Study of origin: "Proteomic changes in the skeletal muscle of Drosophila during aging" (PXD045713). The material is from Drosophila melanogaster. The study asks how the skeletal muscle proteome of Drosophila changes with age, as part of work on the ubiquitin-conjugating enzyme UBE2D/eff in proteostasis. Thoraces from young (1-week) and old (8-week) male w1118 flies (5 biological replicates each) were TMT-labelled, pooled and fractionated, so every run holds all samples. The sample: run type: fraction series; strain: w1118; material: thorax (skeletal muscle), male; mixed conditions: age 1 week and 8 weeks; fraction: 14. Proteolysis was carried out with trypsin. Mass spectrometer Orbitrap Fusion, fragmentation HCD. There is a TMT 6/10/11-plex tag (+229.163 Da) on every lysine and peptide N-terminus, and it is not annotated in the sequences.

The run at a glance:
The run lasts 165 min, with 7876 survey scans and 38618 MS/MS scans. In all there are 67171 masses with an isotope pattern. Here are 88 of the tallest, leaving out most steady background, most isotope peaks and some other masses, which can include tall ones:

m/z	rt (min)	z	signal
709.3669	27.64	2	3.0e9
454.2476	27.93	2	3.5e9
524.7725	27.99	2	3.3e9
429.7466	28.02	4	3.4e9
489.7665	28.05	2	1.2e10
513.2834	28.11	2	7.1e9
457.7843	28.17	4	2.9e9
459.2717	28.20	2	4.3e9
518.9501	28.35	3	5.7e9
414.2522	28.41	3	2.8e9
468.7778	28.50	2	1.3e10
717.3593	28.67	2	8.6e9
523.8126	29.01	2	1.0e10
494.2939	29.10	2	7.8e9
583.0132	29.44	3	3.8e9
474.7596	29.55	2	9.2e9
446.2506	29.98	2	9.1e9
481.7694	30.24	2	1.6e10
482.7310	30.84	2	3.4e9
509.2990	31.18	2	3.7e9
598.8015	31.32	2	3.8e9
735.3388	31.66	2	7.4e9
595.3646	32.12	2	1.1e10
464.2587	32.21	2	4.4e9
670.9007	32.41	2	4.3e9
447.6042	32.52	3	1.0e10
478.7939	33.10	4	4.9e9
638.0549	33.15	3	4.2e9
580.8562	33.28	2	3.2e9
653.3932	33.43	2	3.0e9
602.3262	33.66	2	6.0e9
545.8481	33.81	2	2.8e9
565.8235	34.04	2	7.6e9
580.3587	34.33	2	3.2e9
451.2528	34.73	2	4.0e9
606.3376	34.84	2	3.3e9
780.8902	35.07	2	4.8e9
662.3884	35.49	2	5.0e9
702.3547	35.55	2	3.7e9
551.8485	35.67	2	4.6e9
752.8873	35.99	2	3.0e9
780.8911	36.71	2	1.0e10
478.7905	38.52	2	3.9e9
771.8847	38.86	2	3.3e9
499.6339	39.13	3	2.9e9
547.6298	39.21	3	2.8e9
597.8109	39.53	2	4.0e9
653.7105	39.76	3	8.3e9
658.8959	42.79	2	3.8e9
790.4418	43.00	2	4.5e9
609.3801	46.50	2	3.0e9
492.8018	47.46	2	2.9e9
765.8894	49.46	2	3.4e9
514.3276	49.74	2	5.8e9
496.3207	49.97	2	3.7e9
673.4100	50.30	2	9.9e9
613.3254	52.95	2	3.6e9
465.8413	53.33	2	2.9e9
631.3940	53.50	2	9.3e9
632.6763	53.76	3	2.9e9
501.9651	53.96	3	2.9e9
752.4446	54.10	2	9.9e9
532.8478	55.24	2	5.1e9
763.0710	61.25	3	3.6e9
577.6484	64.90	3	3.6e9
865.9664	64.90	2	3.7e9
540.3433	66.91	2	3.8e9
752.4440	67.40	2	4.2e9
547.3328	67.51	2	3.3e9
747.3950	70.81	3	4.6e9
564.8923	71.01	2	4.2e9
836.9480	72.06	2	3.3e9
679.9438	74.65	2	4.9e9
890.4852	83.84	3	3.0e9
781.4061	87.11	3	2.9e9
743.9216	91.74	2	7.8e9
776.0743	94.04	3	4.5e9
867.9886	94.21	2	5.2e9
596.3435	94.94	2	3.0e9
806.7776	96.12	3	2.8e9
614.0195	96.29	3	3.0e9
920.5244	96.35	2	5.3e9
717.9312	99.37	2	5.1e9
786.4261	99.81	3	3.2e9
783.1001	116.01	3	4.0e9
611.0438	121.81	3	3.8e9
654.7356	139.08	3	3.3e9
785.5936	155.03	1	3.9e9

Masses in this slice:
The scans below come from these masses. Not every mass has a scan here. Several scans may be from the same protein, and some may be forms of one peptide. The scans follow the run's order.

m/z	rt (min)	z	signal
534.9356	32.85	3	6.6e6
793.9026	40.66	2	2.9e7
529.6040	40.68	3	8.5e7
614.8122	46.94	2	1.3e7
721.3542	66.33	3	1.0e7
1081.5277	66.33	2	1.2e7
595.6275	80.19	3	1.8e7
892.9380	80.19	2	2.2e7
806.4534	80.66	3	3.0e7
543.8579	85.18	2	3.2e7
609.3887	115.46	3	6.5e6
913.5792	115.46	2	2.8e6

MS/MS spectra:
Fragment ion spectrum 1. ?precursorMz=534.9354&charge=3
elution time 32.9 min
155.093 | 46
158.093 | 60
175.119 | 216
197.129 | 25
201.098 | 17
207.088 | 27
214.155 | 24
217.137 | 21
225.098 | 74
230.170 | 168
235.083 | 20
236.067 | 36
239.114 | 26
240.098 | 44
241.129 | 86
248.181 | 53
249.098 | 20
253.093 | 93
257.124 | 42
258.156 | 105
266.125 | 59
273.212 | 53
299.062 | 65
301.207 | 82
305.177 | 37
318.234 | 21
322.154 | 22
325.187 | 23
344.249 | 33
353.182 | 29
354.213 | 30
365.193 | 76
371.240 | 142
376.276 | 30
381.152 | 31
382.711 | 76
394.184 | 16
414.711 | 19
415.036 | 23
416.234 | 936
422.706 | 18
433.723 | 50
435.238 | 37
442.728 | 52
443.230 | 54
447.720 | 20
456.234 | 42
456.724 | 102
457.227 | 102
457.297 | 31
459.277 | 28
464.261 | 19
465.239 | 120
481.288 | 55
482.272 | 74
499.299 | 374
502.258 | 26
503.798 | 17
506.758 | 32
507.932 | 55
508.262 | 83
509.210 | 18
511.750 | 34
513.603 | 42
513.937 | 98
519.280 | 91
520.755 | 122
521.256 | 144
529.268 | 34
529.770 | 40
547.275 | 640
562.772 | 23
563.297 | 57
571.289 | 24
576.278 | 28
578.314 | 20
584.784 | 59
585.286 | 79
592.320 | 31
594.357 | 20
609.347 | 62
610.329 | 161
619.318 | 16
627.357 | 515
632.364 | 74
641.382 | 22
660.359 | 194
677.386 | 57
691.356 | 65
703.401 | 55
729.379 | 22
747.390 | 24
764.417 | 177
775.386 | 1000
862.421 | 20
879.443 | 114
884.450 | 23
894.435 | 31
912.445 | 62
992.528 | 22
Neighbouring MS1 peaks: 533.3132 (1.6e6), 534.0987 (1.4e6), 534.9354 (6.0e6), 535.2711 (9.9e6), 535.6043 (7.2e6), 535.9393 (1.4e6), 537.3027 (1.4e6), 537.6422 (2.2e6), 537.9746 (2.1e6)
Peak assignments:
175.119 y1
322.154 y2
435.238 y3
563.297 y4
691.356 y5
414.711 y6++
301.207 b1
416.234 b2
547.275 b3
660.359 b4
775.386 b5
912.445 b6
456.724 b6++
520.755 b7++
584.784 b8++
158.093 y1-NH3
258.156 y2-CH4SO
371.240 y3-CH4SO
499.299 y4-CH4SO
627.357 y5-CH4SO
764.417 y6-CH4SO
382.711 y6-CH4SO++
879.443 y7-CH4SO
992.528 y8-CH4SO
585.286 y9-H2O++
894.435 b6-H2O
447.720 b6-H2O++
511.750 b7-H2O++
273.212 a1
519.280 a3
632.364 a4
747.390 a5
884.450 a6
513.603 prec-CH4SO+++
225.098 internal-DH-CO
253.093 internal-DH
257.124 internal-QQ
266.125 internal-HQ
381.152 internal-DHQ
394.184 internal-HQQ
509.210 internal-DHQQ
230.170 tag ion
457.227 b6++ isotope
521.256 b7++ isotope
Assignment: ADMIDHQQLM(ox)R 99%

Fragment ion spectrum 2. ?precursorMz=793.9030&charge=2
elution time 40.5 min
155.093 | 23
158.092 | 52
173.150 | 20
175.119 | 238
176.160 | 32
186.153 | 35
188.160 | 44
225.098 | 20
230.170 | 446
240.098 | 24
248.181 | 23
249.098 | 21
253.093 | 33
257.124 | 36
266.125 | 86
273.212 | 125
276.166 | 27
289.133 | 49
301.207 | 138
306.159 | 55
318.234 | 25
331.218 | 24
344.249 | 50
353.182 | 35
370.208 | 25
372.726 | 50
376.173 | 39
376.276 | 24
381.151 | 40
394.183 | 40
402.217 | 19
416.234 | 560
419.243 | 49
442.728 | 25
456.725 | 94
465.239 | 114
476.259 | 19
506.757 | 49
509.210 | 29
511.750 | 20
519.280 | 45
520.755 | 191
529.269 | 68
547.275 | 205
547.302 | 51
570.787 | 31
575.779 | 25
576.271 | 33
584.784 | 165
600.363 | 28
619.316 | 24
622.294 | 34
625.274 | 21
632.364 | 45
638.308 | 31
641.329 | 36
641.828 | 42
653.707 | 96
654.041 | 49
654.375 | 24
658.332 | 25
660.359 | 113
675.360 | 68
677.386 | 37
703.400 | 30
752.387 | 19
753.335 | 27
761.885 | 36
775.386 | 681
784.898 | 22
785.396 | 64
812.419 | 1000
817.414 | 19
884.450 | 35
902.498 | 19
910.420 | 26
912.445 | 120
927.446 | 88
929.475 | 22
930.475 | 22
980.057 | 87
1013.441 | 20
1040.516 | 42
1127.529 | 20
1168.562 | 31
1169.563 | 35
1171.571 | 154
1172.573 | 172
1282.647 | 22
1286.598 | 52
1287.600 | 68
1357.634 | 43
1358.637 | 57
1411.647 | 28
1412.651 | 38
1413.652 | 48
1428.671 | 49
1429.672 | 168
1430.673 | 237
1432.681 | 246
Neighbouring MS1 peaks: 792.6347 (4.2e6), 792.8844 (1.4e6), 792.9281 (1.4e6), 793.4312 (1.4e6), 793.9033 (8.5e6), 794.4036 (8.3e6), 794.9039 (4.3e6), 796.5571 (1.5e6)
Against scan 1, this peptide measures about 15.99 Da lighter. The peaks in common include that scan's b3, b4, b5, b6, b6++, b7++, b8++ and y1. Moved by the same mass: scan 1's y2 to 306.159, y3 to 419.243, y4 to 547.302, y5 to 675.360.
Peak assignments:
175.119 y1
306.159 y2
419.243 y3
547.302 y4
675.360 y5
812.419 y6
927.446 y7
1171.571 y9
1286.598 y10
301.207 b1
416.234 b2
547.275 b3
660.359 b4
775.386 b5
912.445 b6
456.725 b6++
520.755 b7++
1168.562 b8
584.784 b8++
641.329 b9++
158.092 y1-NH3
289.133 y2-NH3
402.217 y3-NH3
658.332 y5-NH3
910.420 y7-NH3
529.269 b3-H2O
511.750 b7-H2O++
575.779 b8-H2O++
576.271 b8-NH3++
273.212 a1
519.280 a3
632.364 a4
884.450 a6
784.898 prec-H2O++
785.396 prec-NH3++
225.098 internal-DH-CO
253.093 internal-DH
257.124 internal-QQ
266.125 internal-HQ
370.208 internal-QQL
381.151 internal-DHQ
394.183 internal-HQQ
509.210 internal-DHQQ
230.170 tag ion
641.828 b9++ isotope
1169.563 b8 isotope
1172.573 y9 isotope
1287.600 y10 isotope
Assignment: ADMIDHQQLMR 99%

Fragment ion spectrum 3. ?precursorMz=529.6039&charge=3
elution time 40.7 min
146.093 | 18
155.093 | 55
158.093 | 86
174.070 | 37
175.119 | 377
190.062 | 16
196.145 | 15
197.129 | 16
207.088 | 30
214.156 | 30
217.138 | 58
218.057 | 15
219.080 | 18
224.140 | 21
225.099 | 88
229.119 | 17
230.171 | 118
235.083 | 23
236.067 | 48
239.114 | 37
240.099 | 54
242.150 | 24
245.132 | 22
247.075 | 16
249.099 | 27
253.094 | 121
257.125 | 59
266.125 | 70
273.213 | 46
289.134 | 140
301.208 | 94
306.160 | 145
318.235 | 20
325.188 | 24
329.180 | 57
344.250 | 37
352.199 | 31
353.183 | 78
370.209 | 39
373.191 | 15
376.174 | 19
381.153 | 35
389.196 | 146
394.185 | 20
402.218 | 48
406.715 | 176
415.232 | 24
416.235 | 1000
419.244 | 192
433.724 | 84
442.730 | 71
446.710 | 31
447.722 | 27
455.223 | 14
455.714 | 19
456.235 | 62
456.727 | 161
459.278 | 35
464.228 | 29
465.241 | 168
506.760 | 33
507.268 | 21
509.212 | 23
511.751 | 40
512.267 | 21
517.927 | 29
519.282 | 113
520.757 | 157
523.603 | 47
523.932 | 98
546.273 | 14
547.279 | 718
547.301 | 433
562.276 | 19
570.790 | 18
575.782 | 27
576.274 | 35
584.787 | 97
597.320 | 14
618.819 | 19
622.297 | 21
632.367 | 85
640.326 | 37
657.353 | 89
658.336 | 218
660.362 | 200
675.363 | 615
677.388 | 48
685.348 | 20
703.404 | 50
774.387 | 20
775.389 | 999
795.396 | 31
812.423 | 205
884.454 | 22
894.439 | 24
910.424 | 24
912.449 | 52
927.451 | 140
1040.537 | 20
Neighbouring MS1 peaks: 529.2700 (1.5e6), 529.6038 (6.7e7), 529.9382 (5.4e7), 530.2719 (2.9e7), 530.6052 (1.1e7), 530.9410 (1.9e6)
Same neutral mass as scan 2, in a different charge state and at about the same time. The peaks in common include that scan's b8++, y1, y2, y3, y4, y5, y6 and y7.
Peak assignments:
175.119 y1
306.160 y2
419.244 y3
547.301 y4
675.363 y5
812.423 y6
406.715 y6++
927.451 y7
464.228 y7++
1040.537 y8
301.208 b1
416.235 b2
547.279 b3
660.362 b4
775.389 b5
912.449 b6
456.727 b6++
520.757 b7++
584.787 b8++
158.093 y1-NH3
289.134 y2-NH3
402.218 y3-NH3
658.336 y5-NH3
795.396 y6-NH3
910.424 y7-NH3
455.223 y7-H2O++
455.714 y7-NH3++
894.439 b6-H2O
447.722 b6-H2O++
511.751 b7-H2O++
575.782 b8-H2O++
576.274 b8-NH3++
273.213 a1
519.282 a3
632.367 a4
884.454 a6
523.603 prec-H2O+++
523.932 prec-NH3+++
214.156 internal-QL-CO
217.138 internal-MI-CO
219.080 internal-DM-CO
225.099 internal-DH-CO
229.119 internal-ID
242.150 internal-QL
245.132 internal-MI
247.075 internal-DM
253.094 internal-DH
257.125 internal-QQ
266.125 internal-HQ
370.209 internal-QQL
373.191 internal-QLM
381.153 internal-DHQ
394.185 internal-HQQ
507.268 internal-HQQL
509.212 internal-DHQQ
230.171 tag ion
Assignment: ADMIDHQQLMR 99%

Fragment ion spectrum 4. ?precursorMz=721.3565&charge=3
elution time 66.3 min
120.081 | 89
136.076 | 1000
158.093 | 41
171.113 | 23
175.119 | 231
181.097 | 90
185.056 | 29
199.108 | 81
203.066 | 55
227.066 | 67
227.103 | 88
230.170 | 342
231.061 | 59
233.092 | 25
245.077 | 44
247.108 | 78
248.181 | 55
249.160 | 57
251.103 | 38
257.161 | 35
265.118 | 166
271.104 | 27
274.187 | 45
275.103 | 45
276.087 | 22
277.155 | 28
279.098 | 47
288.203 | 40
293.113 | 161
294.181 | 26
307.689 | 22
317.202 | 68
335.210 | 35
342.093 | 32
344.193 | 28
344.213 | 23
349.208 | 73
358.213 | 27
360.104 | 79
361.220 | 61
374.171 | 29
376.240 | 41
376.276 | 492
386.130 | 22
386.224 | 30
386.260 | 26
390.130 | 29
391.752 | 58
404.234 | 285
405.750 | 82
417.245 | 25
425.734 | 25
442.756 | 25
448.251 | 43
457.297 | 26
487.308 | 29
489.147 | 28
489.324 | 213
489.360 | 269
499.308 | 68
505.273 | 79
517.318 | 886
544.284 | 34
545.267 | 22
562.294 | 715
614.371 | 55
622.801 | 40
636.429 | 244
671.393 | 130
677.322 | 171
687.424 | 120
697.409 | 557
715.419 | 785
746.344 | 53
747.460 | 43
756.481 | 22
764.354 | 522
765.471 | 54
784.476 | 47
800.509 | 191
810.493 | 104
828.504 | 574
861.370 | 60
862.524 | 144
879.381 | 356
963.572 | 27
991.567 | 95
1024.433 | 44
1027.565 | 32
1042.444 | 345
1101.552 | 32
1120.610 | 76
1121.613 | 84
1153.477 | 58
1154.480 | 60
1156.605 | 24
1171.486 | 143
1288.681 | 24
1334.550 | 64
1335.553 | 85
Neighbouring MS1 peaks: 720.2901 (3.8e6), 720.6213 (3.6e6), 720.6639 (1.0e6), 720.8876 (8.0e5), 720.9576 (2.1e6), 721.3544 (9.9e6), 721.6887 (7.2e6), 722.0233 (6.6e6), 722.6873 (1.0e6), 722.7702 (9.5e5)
Peak assignments:
175.119 y1
274.187 y2
361.220 y3
448.251 y4
505.273 y5
562.294 y6
677.322 y7
764.354 y8
879.381 y9
1042.444 y10
1171.486 y11
1334.550 y12
317.202 b1
404.234 b2
517.318 b3
614.371 b4
715.419 b5
828.504 b6
991.567 b7
1120.610 b8
158.093 y1-NH3
257.161 y2-NH3
344.193 y3-NH3
544.284 y6-H2O
545.267 y6-NH3
746.344 y8-H2O
374.171 y8-NH3++
861.370 y9-H2O
1024.433 y10-H2O
1153.477 y11-H2O
386.224 b2-H2O
499.308 b3-H2O
697.409 b5-H2O
810.493 b6-H2O
376.240 a2
489.324 a3
687.424 a5
800.509 a6
963.572 a7
171.113 internal-PT-CO
181.097 internal-PT-H2O
185.056 internal-DS-H2O
199.108 internal-PT
203.066 internal-DS
249.160 internal-LY-CO
251.103 internal-YD-CO
265.118 internal-YE-CO
275.103 internal-YE-H2O
277.155 internal-LY
279.098 internal-YD
293.113 internal-YE
136.076 Y immonium
230.170 tag ion
1121.613 b8 isotope
1154.480 y11-H2O isotope
1335.553 y12 isotope
Assignment: SSLPTLYEYDSDGGSSVR 99%

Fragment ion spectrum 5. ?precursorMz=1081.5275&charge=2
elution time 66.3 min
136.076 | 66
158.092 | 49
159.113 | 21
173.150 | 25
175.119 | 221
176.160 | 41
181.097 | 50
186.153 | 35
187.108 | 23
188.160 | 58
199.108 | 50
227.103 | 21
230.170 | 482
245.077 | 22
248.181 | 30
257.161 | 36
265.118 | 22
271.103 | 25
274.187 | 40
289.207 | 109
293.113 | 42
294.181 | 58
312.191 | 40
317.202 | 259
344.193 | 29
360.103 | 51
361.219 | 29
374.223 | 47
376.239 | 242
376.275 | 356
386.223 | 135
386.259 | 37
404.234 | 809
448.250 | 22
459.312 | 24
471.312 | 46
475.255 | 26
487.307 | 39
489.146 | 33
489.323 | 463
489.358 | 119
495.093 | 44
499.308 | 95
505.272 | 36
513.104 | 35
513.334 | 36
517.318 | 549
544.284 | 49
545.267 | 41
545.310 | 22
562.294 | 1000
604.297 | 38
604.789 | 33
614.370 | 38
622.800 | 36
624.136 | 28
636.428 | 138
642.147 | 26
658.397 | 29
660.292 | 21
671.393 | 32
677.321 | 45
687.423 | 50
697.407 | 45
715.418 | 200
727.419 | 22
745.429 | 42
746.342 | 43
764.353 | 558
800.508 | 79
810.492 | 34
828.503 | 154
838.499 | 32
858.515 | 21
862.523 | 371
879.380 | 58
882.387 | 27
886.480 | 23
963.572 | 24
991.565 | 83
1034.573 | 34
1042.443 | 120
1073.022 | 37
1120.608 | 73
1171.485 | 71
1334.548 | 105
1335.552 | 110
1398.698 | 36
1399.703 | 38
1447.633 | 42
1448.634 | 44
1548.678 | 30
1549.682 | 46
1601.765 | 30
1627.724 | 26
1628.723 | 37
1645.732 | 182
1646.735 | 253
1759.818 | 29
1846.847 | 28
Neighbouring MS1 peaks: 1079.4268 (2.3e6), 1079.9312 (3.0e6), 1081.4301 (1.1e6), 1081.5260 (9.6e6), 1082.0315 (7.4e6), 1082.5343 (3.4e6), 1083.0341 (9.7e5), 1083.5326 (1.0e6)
Same neutral mass as scan 4, in a different charge state and at about the same time. The peaks in common include that scan's y5, y6, y7, y8, y9, y10, y11 and y12.
Peak assignments:
175.119 y1
274.187 y2
361.219 y3
448.250 y4
505.272 y5
562.294 y6
677.321 y7
764.353 y8
879.380 y9
1042.443 y10
1171.485 y11
1334.548 y12
1447.633 y13
1548.678 y14
1645.732 y15
317.202 b1
404.234 b2
517.318 b3
614.370 b4
715.418 b5
828.503 b6
991.565 b7
1120.608 b8
1398.698 b10
158.092 y1-NH3
257.161 y2-NH3
344.193 y3-NH3
544.284 y6-H2O
545.267 y6-NH3
660.292 y7-NH3
746.342 y8-H2O
1627.724 y15-H2O
386.223 b2-H2O
499.308 b3-H2O
697.407 b5-H2O
810.492 b6-H2O
289.207 a1
376.239 a2
489.323 a3
687.423 a5
800.508 a6
963.572 a7
1073.022 prec-NH3++
159.113 internal-SV-CO
181.097 internal-PT-H2O
187.108 internal-SV
199.108 internal-PT
265.118 internal-YE-CO
293.113 internal-YE
294.181 internal-LPT-H2O
312.191 internal-LPT
475.255 internal-PTLY
604.297 internal-PTLYE
136.076 Y immonium
230.170 tag ion
1335.552 y12 isotope
1399.703 b10 isotope
1448.634 y13 isotope
1549.682 y14 isotope
1628.723 y15-H2O isotope
1646.735 y15 isotope
Assignment: SSLPTLYEYDSDGGSSVR 99%

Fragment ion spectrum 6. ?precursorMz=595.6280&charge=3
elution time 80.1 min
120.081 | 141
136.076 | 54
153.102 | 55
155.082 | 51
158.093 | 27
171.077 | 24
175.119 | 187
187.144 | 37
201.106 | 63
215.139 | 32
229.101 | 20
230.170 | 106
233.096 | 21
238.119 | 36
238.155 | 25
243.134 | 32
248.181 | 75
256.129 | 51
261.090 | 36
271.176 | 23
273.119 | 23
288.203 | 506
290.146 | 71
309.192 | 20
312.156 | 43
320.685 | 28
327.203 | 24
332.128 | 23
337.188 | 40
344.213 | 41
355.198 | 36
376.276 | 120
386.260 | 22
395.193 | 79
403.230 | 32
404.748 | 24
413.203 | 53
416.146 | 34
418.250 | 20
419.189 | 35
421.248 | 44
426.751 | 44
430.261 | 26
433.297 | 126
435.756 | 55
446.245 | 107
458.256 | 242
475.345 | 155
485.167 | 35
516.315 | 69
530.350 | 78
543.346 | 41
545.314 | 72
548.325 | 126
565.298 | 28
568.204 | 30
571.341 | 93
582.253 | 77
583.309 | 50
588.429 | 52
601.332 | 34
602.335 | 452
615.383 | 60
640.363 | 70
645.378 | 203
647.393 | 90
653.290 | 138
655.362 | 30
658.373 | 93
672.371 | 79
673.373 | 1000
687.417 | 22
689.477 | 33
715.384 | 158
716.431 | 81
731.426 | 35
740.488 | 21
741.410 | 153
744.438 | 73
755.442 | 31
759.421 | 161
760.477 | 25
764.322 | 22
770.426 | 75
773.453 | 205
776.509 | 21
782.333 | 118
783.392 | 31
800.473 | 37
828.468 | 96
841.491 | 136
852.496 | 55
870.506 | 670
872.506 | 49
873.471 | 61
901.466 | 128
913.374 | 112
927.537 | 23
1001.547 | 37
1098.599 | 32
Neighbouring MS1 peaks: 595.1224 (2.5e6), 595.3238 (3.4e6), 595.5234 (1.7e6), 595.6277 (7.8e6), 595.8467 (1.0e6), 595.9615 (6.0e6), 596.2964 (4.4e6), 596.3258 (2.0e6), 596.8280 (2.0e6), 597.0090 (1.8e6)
Peak assignments:
175.119 y1
290.146 y2
419.189 y3
582.253 y4
653.290 y5
782.333 y6
913.374 y7
344.213 b1
458.256 b2
571.341 b3
658.373 b4
759.421 b5
872.506 b6
158.093 y1-NH3
273.119 y2-NH3
764.322 y6-H2O
640.363 b4-H2O
741.410 b5-H2O
430.261 a2
543.346 a3
731.426 a5
332.128 internal-MEA
136.076 Y immonium
230.170 tag ion
Assignment: NNLSTIMEAYEDR 99%

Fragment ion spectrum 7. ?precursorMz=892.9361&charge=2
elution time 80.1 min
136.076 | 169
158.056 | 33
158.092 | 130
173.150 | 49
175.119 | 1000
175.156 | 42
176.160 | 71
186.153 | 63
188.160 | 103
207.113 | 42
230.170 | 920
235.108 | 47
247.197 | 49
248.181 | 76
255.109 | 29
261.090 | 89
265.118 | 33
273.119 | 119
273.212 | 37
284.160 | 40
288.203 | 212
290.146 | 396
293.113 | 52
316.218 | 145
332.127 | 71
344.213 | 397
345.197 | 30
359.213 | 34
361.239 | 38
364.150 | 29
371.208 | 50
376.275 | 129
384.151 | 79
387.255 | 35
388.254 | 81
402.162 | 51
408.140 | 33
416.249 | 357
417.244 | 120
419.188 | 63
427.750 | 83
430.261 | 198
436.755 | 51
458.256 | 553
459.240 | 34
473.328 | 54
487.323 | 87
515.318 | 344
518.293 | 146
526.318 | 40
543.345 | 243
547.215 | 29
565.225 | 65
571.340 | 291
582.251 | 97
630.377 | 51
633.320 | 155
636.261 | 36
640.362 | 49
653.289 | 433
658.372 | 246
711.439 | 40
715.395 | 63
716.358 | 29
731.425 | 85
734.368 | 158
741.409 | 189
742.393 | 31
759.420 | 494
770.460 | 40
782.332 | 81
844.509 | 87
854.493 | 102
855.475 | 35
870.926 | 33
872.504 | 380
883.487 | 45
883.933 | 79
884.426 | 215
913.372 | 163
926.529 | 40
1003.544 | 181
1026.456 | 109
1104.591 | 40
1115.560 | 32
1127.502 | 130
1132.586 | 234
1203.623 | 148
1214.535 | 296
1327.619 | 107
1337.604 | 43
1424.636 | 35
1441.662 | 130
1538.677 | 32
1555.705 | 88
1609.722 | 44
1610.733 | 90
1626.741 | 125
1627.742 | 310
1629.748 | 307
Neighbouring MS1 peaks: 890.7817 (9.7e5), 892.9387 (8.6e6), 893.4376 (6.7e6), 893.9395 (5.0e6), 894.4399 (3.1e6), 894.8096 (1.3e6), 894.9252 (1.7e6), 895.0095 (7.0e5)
Same neutral mass as scan 6, in a different charge state and at about the same time. The peaks in common include that scan's b6, y1, y2, y3, y4, y5, y6 and y7.
Peak assignments:
175.119 y1
290.146 y2
419.188 y3
582.251 y4
653.289 y5
782.332 y6
913.372 y7
1026.456 y8
1127.502 y9
1214.535 y10
1327.619 y11
1441.662 y12
344.213 b1
458.256 b2
571.340 b3
658.372 b4
759.420 b5
872.504 b6
1003.544 b7
1132.586 b8
1203.623 b9
158.092 y1-NH3
273.119 y2-NH3
402.162 y3-NH3
565.225 y4-NH3
636.261 y5-NH3
1424.636 y12-NH3
640.362 b4-H2O
741.409 b5-H2O
742.393 b5-NH3
854.493 b6-H2O
855.475 b6-NH3
1115.560 b8-NH3
316.218 a1
430.261 a2
543.345 a3
630.377 a4
731.425 a5
844.509 a6
1104.591 a8
883.933 prec-H2O++
884.426 prec-NH3++
207.113 internal-AY-CO
235.108 internal-AY
261.090 internal-ME
265.118 internal-YE-CO
293.113 internal-YE
332.127 internal-MEA
364.150 internal-EAY
408.140 internal-YED
136.076 Y immonium
230.170 tag ion
Assignment: NNLSTIMEAYEDR 99%

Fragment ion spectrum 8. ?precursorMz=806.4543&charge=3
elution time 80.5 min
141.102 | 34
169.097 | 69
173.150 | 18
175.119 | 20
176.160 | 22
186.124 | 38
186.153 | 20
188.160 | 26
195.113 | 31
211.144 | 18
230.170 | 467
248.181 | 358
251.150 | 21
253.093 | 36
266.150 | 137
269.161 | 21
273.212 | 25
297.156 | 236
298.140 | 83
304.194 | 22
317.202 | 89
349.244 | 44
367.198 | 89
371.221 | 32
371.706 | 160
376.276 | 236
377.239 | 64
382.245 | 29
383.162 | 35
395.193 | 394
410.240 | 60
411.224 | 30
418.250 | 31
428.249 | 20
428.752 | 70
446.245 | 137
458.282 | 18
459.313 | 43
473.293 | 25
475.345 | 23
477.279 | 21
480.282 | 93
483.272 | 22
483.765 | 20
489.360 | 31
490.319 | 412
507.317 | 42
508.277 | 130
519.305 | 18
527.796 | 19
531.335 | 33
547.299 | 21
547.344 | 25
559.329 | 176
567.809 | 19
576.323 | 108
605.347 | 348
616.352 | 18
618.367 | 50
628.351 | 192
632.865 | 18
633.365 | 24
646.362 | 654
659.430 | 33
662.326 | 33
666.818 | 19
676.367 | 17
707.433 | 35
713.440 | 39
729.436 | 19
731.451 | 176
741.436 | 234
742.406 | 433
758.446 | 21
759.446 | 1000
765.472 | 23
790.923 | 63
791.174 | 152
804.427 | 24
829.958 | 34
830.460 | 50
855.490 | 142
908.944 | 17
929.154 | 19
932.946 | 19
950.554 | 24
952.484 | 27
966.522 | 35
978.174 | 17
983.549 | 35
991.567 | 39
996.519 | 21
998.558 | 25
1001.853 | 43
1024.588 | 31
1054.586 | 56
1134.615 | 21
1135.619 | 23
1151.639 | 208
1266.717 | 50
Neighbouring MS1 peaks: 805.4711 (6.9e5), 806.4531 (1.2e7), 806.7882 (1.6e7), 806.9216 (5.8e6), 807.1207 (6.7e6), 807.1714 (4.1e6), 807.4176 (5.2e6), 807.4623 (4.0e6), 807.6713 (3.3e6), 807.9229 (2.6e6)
Peak assignments:
376.276 y1
490.319 y2
605.347 y3
742.406 y4
371.706 y4++
855.490 y5
428.249 y5++
983.549 y6
1054.586 y7
527.796 y7++
1151.639 y8
576.323 y8++
632.865 y9++
829.958 y13++
317.202 b1
446.245 b2
559.329 b3
646.362 b4
759.446 b5
1024.588 b8
1266.717 b10
473.293 y2-NH3
966.522 y6-NH3
483.272 y6-H2O++
483.765 y6-NH3++
1134.615 y8-NH3
567.809 y8-NH3++
628.351 b4-H2O
741.436 b5-H2O
1135.619 b9-H2O
418.250 a2
531.335 a3
618.367 a4
731.451 a5
141.102 internal-PA-CO
169.097 internal-PA
195.113 internal-PP
211.144 internal-LP
251.150 internal-IH
253.093 internal-HD
266.150 internal-PPA
297.156 internal-PAQ
298.140 internal-PAE
395.193 internal-PPAE
410.240 internal-LPAQ
411.224 internal-PAEL
508.277 internal-PPAEL
547.299 internal-PAQIH
662.326 internal-PAQIHD
230.170 tag ion
633.365 y9++ isotope
830.460 y13++ isotope
Assignment: SELSLPPAELPAQIHDNK 99%

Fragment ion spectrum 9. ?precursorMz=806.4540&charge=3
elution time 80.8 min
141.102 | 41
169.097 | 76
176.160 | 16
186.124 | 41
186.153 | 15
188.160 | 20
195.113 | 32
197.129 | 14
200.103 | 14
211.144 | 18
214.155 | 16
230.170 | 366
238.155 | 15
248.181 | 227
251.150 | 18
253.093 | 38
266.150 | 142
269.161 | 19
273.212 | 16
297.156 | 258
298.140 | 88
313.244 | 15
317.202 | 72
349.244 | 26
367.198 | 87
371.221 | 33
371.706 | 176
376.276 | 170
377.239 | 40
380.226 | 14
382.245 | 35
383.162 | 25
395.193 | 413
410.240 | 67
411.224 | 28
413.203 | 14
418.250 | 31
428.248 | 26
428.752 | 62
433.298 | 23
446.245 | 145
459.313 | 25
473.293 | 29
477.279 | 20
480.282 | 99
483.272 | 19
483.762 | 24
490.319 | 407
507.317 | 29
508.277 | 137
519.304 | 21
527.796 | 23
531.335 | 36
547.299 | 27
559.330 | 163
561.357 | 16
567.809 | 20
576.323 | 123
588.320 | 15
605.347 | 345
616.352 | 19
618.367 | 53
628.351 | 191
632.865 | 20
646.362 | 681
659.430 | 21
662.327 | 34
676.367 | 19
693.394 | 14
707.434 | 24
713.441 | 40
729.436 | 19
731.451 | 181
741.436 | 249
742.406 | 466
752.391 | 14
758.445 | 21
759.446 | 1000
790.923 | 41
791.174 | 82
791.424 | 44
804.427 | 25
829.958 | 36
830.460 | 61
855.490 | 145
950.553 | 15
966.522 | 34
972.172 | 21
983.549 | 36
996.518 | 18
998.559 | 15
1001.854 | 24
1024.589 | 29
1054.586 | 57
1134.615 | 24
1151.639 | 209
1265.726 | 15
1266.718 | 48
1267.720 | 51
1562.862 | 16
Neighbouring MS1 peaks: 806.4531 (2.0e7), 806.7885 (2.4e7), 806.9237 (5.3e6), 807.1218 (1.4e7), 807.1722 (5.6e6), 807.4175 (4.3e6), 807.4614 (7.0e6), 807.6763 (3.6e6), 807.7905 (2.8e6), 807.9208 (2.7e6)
Same precursor as scan 8 and at about the same time. Shared peaks include scan 8's y5++, y6, y7, y7++, y8, y8++, y9++ and y13++.
Peak assignments:
376.276 y1
490.319 y2
605.347 y3
742.406 y4
371.706 y4++
855.490 y5
428.248 y5++
983.549 y6
1054.586 y7
527.796 y7++
1151.639 y8
576.323 y8++
632.865 y9++
829.958 y13++
317.202 b1
446.245 b2
559.330 b3
646.362 b4
759.446 b5
1024.589 b8
1266.718 b10
1562.862 b13
473.293 y2-NH3
588.320 y3-NH3
966.522 y6-NH3
483.272 y6-H2O++
483.762 y6-NH3++
1134.615 y8-NH3
567.809 y8-NH3++
628.351 b4-H2O
741.436 b5-H2O
418.250 a2
531.335 a3
618.367 a4
731.451 a5
141.102 internal-PA-CO
169.097 internal-PA
195.113 internal-PP
200.103 internal-AQ
211.144 internal-LP
251.150 internal-IH
253.093 internal-HD
266.150 internal-PPA
297.156 internal-PAQ
298.140 internal-PAE
395.193 internal-PPAE
410.240 internal-LPAQ
411.224 internal-PAEL
508.277 internal-PPAEL
547.299 internal-PAQIH
662.327 internal-PAQIHD
230.170 tag ion
830.460 y13++ isotope
1267.720 b10 isotope
Assignment: SELSLPPAELPAQIHDNK 99%

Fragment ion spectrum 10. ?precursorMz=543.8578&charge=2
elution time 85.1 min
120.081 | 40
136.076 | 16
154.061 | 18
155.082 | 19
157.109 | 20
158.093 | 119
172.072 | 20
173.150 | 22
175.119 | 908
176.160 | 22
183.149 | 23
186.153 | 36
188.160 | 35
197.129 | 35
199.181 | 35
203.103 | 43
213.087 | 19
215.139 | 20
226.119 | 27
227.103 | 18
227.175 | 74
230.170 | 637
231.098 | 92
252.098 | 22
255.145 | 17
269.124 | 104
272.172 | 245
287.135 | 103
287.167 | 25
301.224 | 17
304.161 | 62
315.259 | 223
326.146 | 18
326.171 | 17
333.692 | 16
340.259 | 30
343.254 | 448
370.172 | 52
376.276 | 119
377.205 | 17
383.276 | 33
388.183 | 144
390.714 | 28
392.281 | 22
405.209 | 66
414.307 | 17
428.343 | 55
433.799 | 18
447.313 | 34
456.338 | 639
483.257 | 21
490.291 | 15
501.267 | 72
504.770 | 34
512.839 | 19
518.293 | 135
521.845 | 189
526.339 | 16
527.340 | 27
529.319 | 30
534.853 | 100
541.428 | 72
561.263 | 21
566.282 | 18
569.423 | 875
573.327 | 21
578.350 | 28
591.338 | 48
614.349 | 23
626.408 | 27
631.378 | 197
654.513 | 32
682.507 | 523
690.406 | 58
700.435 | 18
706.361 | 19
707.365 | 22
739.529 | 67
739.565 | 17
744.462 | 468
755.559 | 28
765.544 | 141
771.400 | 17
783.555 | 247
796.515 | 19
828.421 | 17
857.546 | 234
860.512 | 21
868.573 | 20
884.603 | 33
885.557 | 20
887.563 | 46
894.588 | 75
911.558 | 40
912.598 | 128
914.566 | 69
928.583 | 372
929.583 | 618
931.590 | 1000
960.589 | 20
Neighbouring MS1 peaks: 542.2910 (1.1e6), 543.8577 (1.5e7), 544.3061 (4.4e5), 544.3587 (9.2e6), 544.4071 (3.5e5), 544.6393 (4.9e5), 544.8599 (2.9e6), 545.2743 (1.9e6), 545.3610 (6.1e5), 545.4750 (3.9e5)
Peak assignments:
175.119 y1
304.161 y2
405.209 y3
518.293 y4
631.378 y5
744.462 y6
343.254 b1
456.338 b2
569.423 b3
682.507 b4
783.555 b5
912.598 b6
157.109 y1-H2O
158.093 y1-NH3
287.135 y2-NH3
388.183 y3-NH3
501.267 y4-NH3
614.349 y5-NH3
765.544 b5-H2O
894.588 b6-H2O
315.259 a1
428.343 a2
541.428 a3
654.513 a4
755.559 a5
884.603 a6
534.853 prec-H2O++
197.129 internal-IT-H2O
199.181 internal-II-CO
203.103 internal-TE-CO
213.087 internal-TE-H2O
215.139 internal-IT
227.175 internal-II
231.098 internal-TE
340.259 internal-III
230.170 tag ion
Assignment: IIIITER 50%; IILLTER 50%
The I/L forms fit the peaks equally well.

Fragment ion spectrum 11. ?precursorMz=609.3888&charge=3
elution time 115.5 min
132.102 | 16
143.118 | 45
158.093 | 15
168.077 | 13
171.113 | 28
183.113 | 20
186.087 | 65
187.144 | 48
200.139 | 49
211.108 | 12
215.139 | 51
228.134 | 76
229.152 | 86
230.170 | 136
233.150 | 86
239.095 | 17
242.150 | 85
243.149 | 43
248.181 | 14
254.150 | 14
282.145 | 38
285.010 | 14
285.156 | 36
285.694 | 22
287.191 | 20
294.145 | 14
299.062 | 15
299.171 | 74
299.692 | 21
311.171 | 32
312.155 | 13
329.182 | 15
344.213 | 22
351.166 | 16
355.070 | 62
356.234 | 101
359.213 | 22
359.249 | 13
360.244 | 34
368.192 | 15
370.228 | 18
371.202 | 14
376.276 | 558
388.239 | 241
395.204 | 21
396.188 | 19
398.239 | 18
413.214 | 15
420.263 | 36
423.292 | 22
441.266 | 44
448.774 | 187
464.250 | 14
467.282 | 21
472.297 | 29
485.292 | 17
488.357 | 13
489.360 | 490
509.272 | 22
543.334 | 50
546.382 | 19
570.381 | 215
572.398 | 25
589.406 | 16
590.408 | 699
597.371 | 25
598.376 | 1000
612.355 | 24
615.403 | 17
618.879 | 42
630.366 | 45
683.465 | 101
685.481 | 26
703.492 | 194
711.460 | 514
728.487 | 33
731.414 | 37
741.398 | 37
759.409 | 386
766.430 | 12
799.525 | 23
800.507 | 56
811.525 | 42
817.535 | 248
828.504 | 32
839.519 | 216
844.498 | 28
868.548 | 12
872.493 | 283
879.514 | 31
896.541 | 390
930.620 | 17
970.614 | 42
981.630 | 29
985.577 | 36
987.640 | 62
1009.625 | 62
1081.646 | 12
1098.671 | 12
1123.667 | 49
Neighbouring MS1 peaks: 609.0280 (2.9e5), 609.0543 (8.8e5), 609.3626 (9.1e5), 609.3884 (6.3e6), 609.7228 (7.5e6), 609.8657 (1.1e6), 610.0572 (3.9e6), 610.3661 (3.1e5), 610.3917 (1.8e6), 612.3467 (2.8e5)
Peak assignments:
376.276 y1
489.360 y2
590.408 y3
703.492 y4
817.535 y5
930.620 y6
987.640 y7
287.191 b1
388.239 b2
485.292 b3
598.376 b4
711.460 b5
839.519 b6
896.541 b7
1009.625 b8
1123.667 b9
359.249 y1-NH3
572.398 y3-H2O
685.481 y4-H2O
799.525 y5-H2O
800.507 y5-NH3
970.614 y7-NH3
1098.671 y8-NH3
370.228 b2-H2O
467.282 b3-H2O
879.514 b7-NH3
360.244 a2
570.381 a4
683.465 a5
811.525 a6
868.548 a7
981.630 a8
143.118 internal-GL-CO
158.093 internal-QG-CO
171.113 internal-GL
186.087 internal-QG
187.144 internal-LT-CO
200.139 internal-LN-CO
215.139 internal-LT
228.134 internal-LN
242.150 internal-LQ
285.156 internal-GLN
299.171 internal-LQG
311.171 internal-NLT-H2O
329.182 internal-NLT
398.239 internal-GLNL
413.214 internal-QGLN
230.170 tag ion
Assignment: GTPILQGLNLTIK 99%

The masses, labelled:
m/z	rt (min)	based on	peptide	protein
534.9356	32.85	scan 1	ADMIDHQQLM(ox)R	Past1
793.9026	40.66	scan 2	ADMIDHQQLMR	Past1
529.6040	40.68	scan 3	ADMIDHQQLMR	Past1
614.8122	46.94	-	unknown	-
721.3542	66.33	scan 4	SSLPTLYEYDSDGGSSVR	pot
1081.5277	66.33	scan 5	SSLPTLYEYDSDGGSSVR	pot
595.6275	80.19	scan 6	NNLSTIMEAYEDR	pot
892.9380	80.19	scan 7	NNLSTIMEAYEDR	pot
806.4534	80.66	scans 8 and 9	SELSLPPAELPAQIHDNK	pot
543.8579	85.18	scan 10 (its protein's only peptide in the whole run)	IIIITER (I or L uncertain)	CG8661 protein (Q9I7W3) (rests on one peptide)
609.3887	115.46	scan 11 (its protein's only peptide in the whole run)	GTPILQGLNLTIK	Mdr49 (rests on one peptide)
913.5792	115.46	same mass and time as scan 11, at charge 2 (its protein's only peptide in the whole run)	GTPILQGLNLTIK	Mdr49 (rests on one peptide)

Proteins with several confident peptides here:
- Scans 4, 5, 6, 7, 8 and 9: 3 peptides of GH09980p (pot, Q9VYS2). These scans cover residues 398-410, 608-625 and 767-784 of its 963 residues.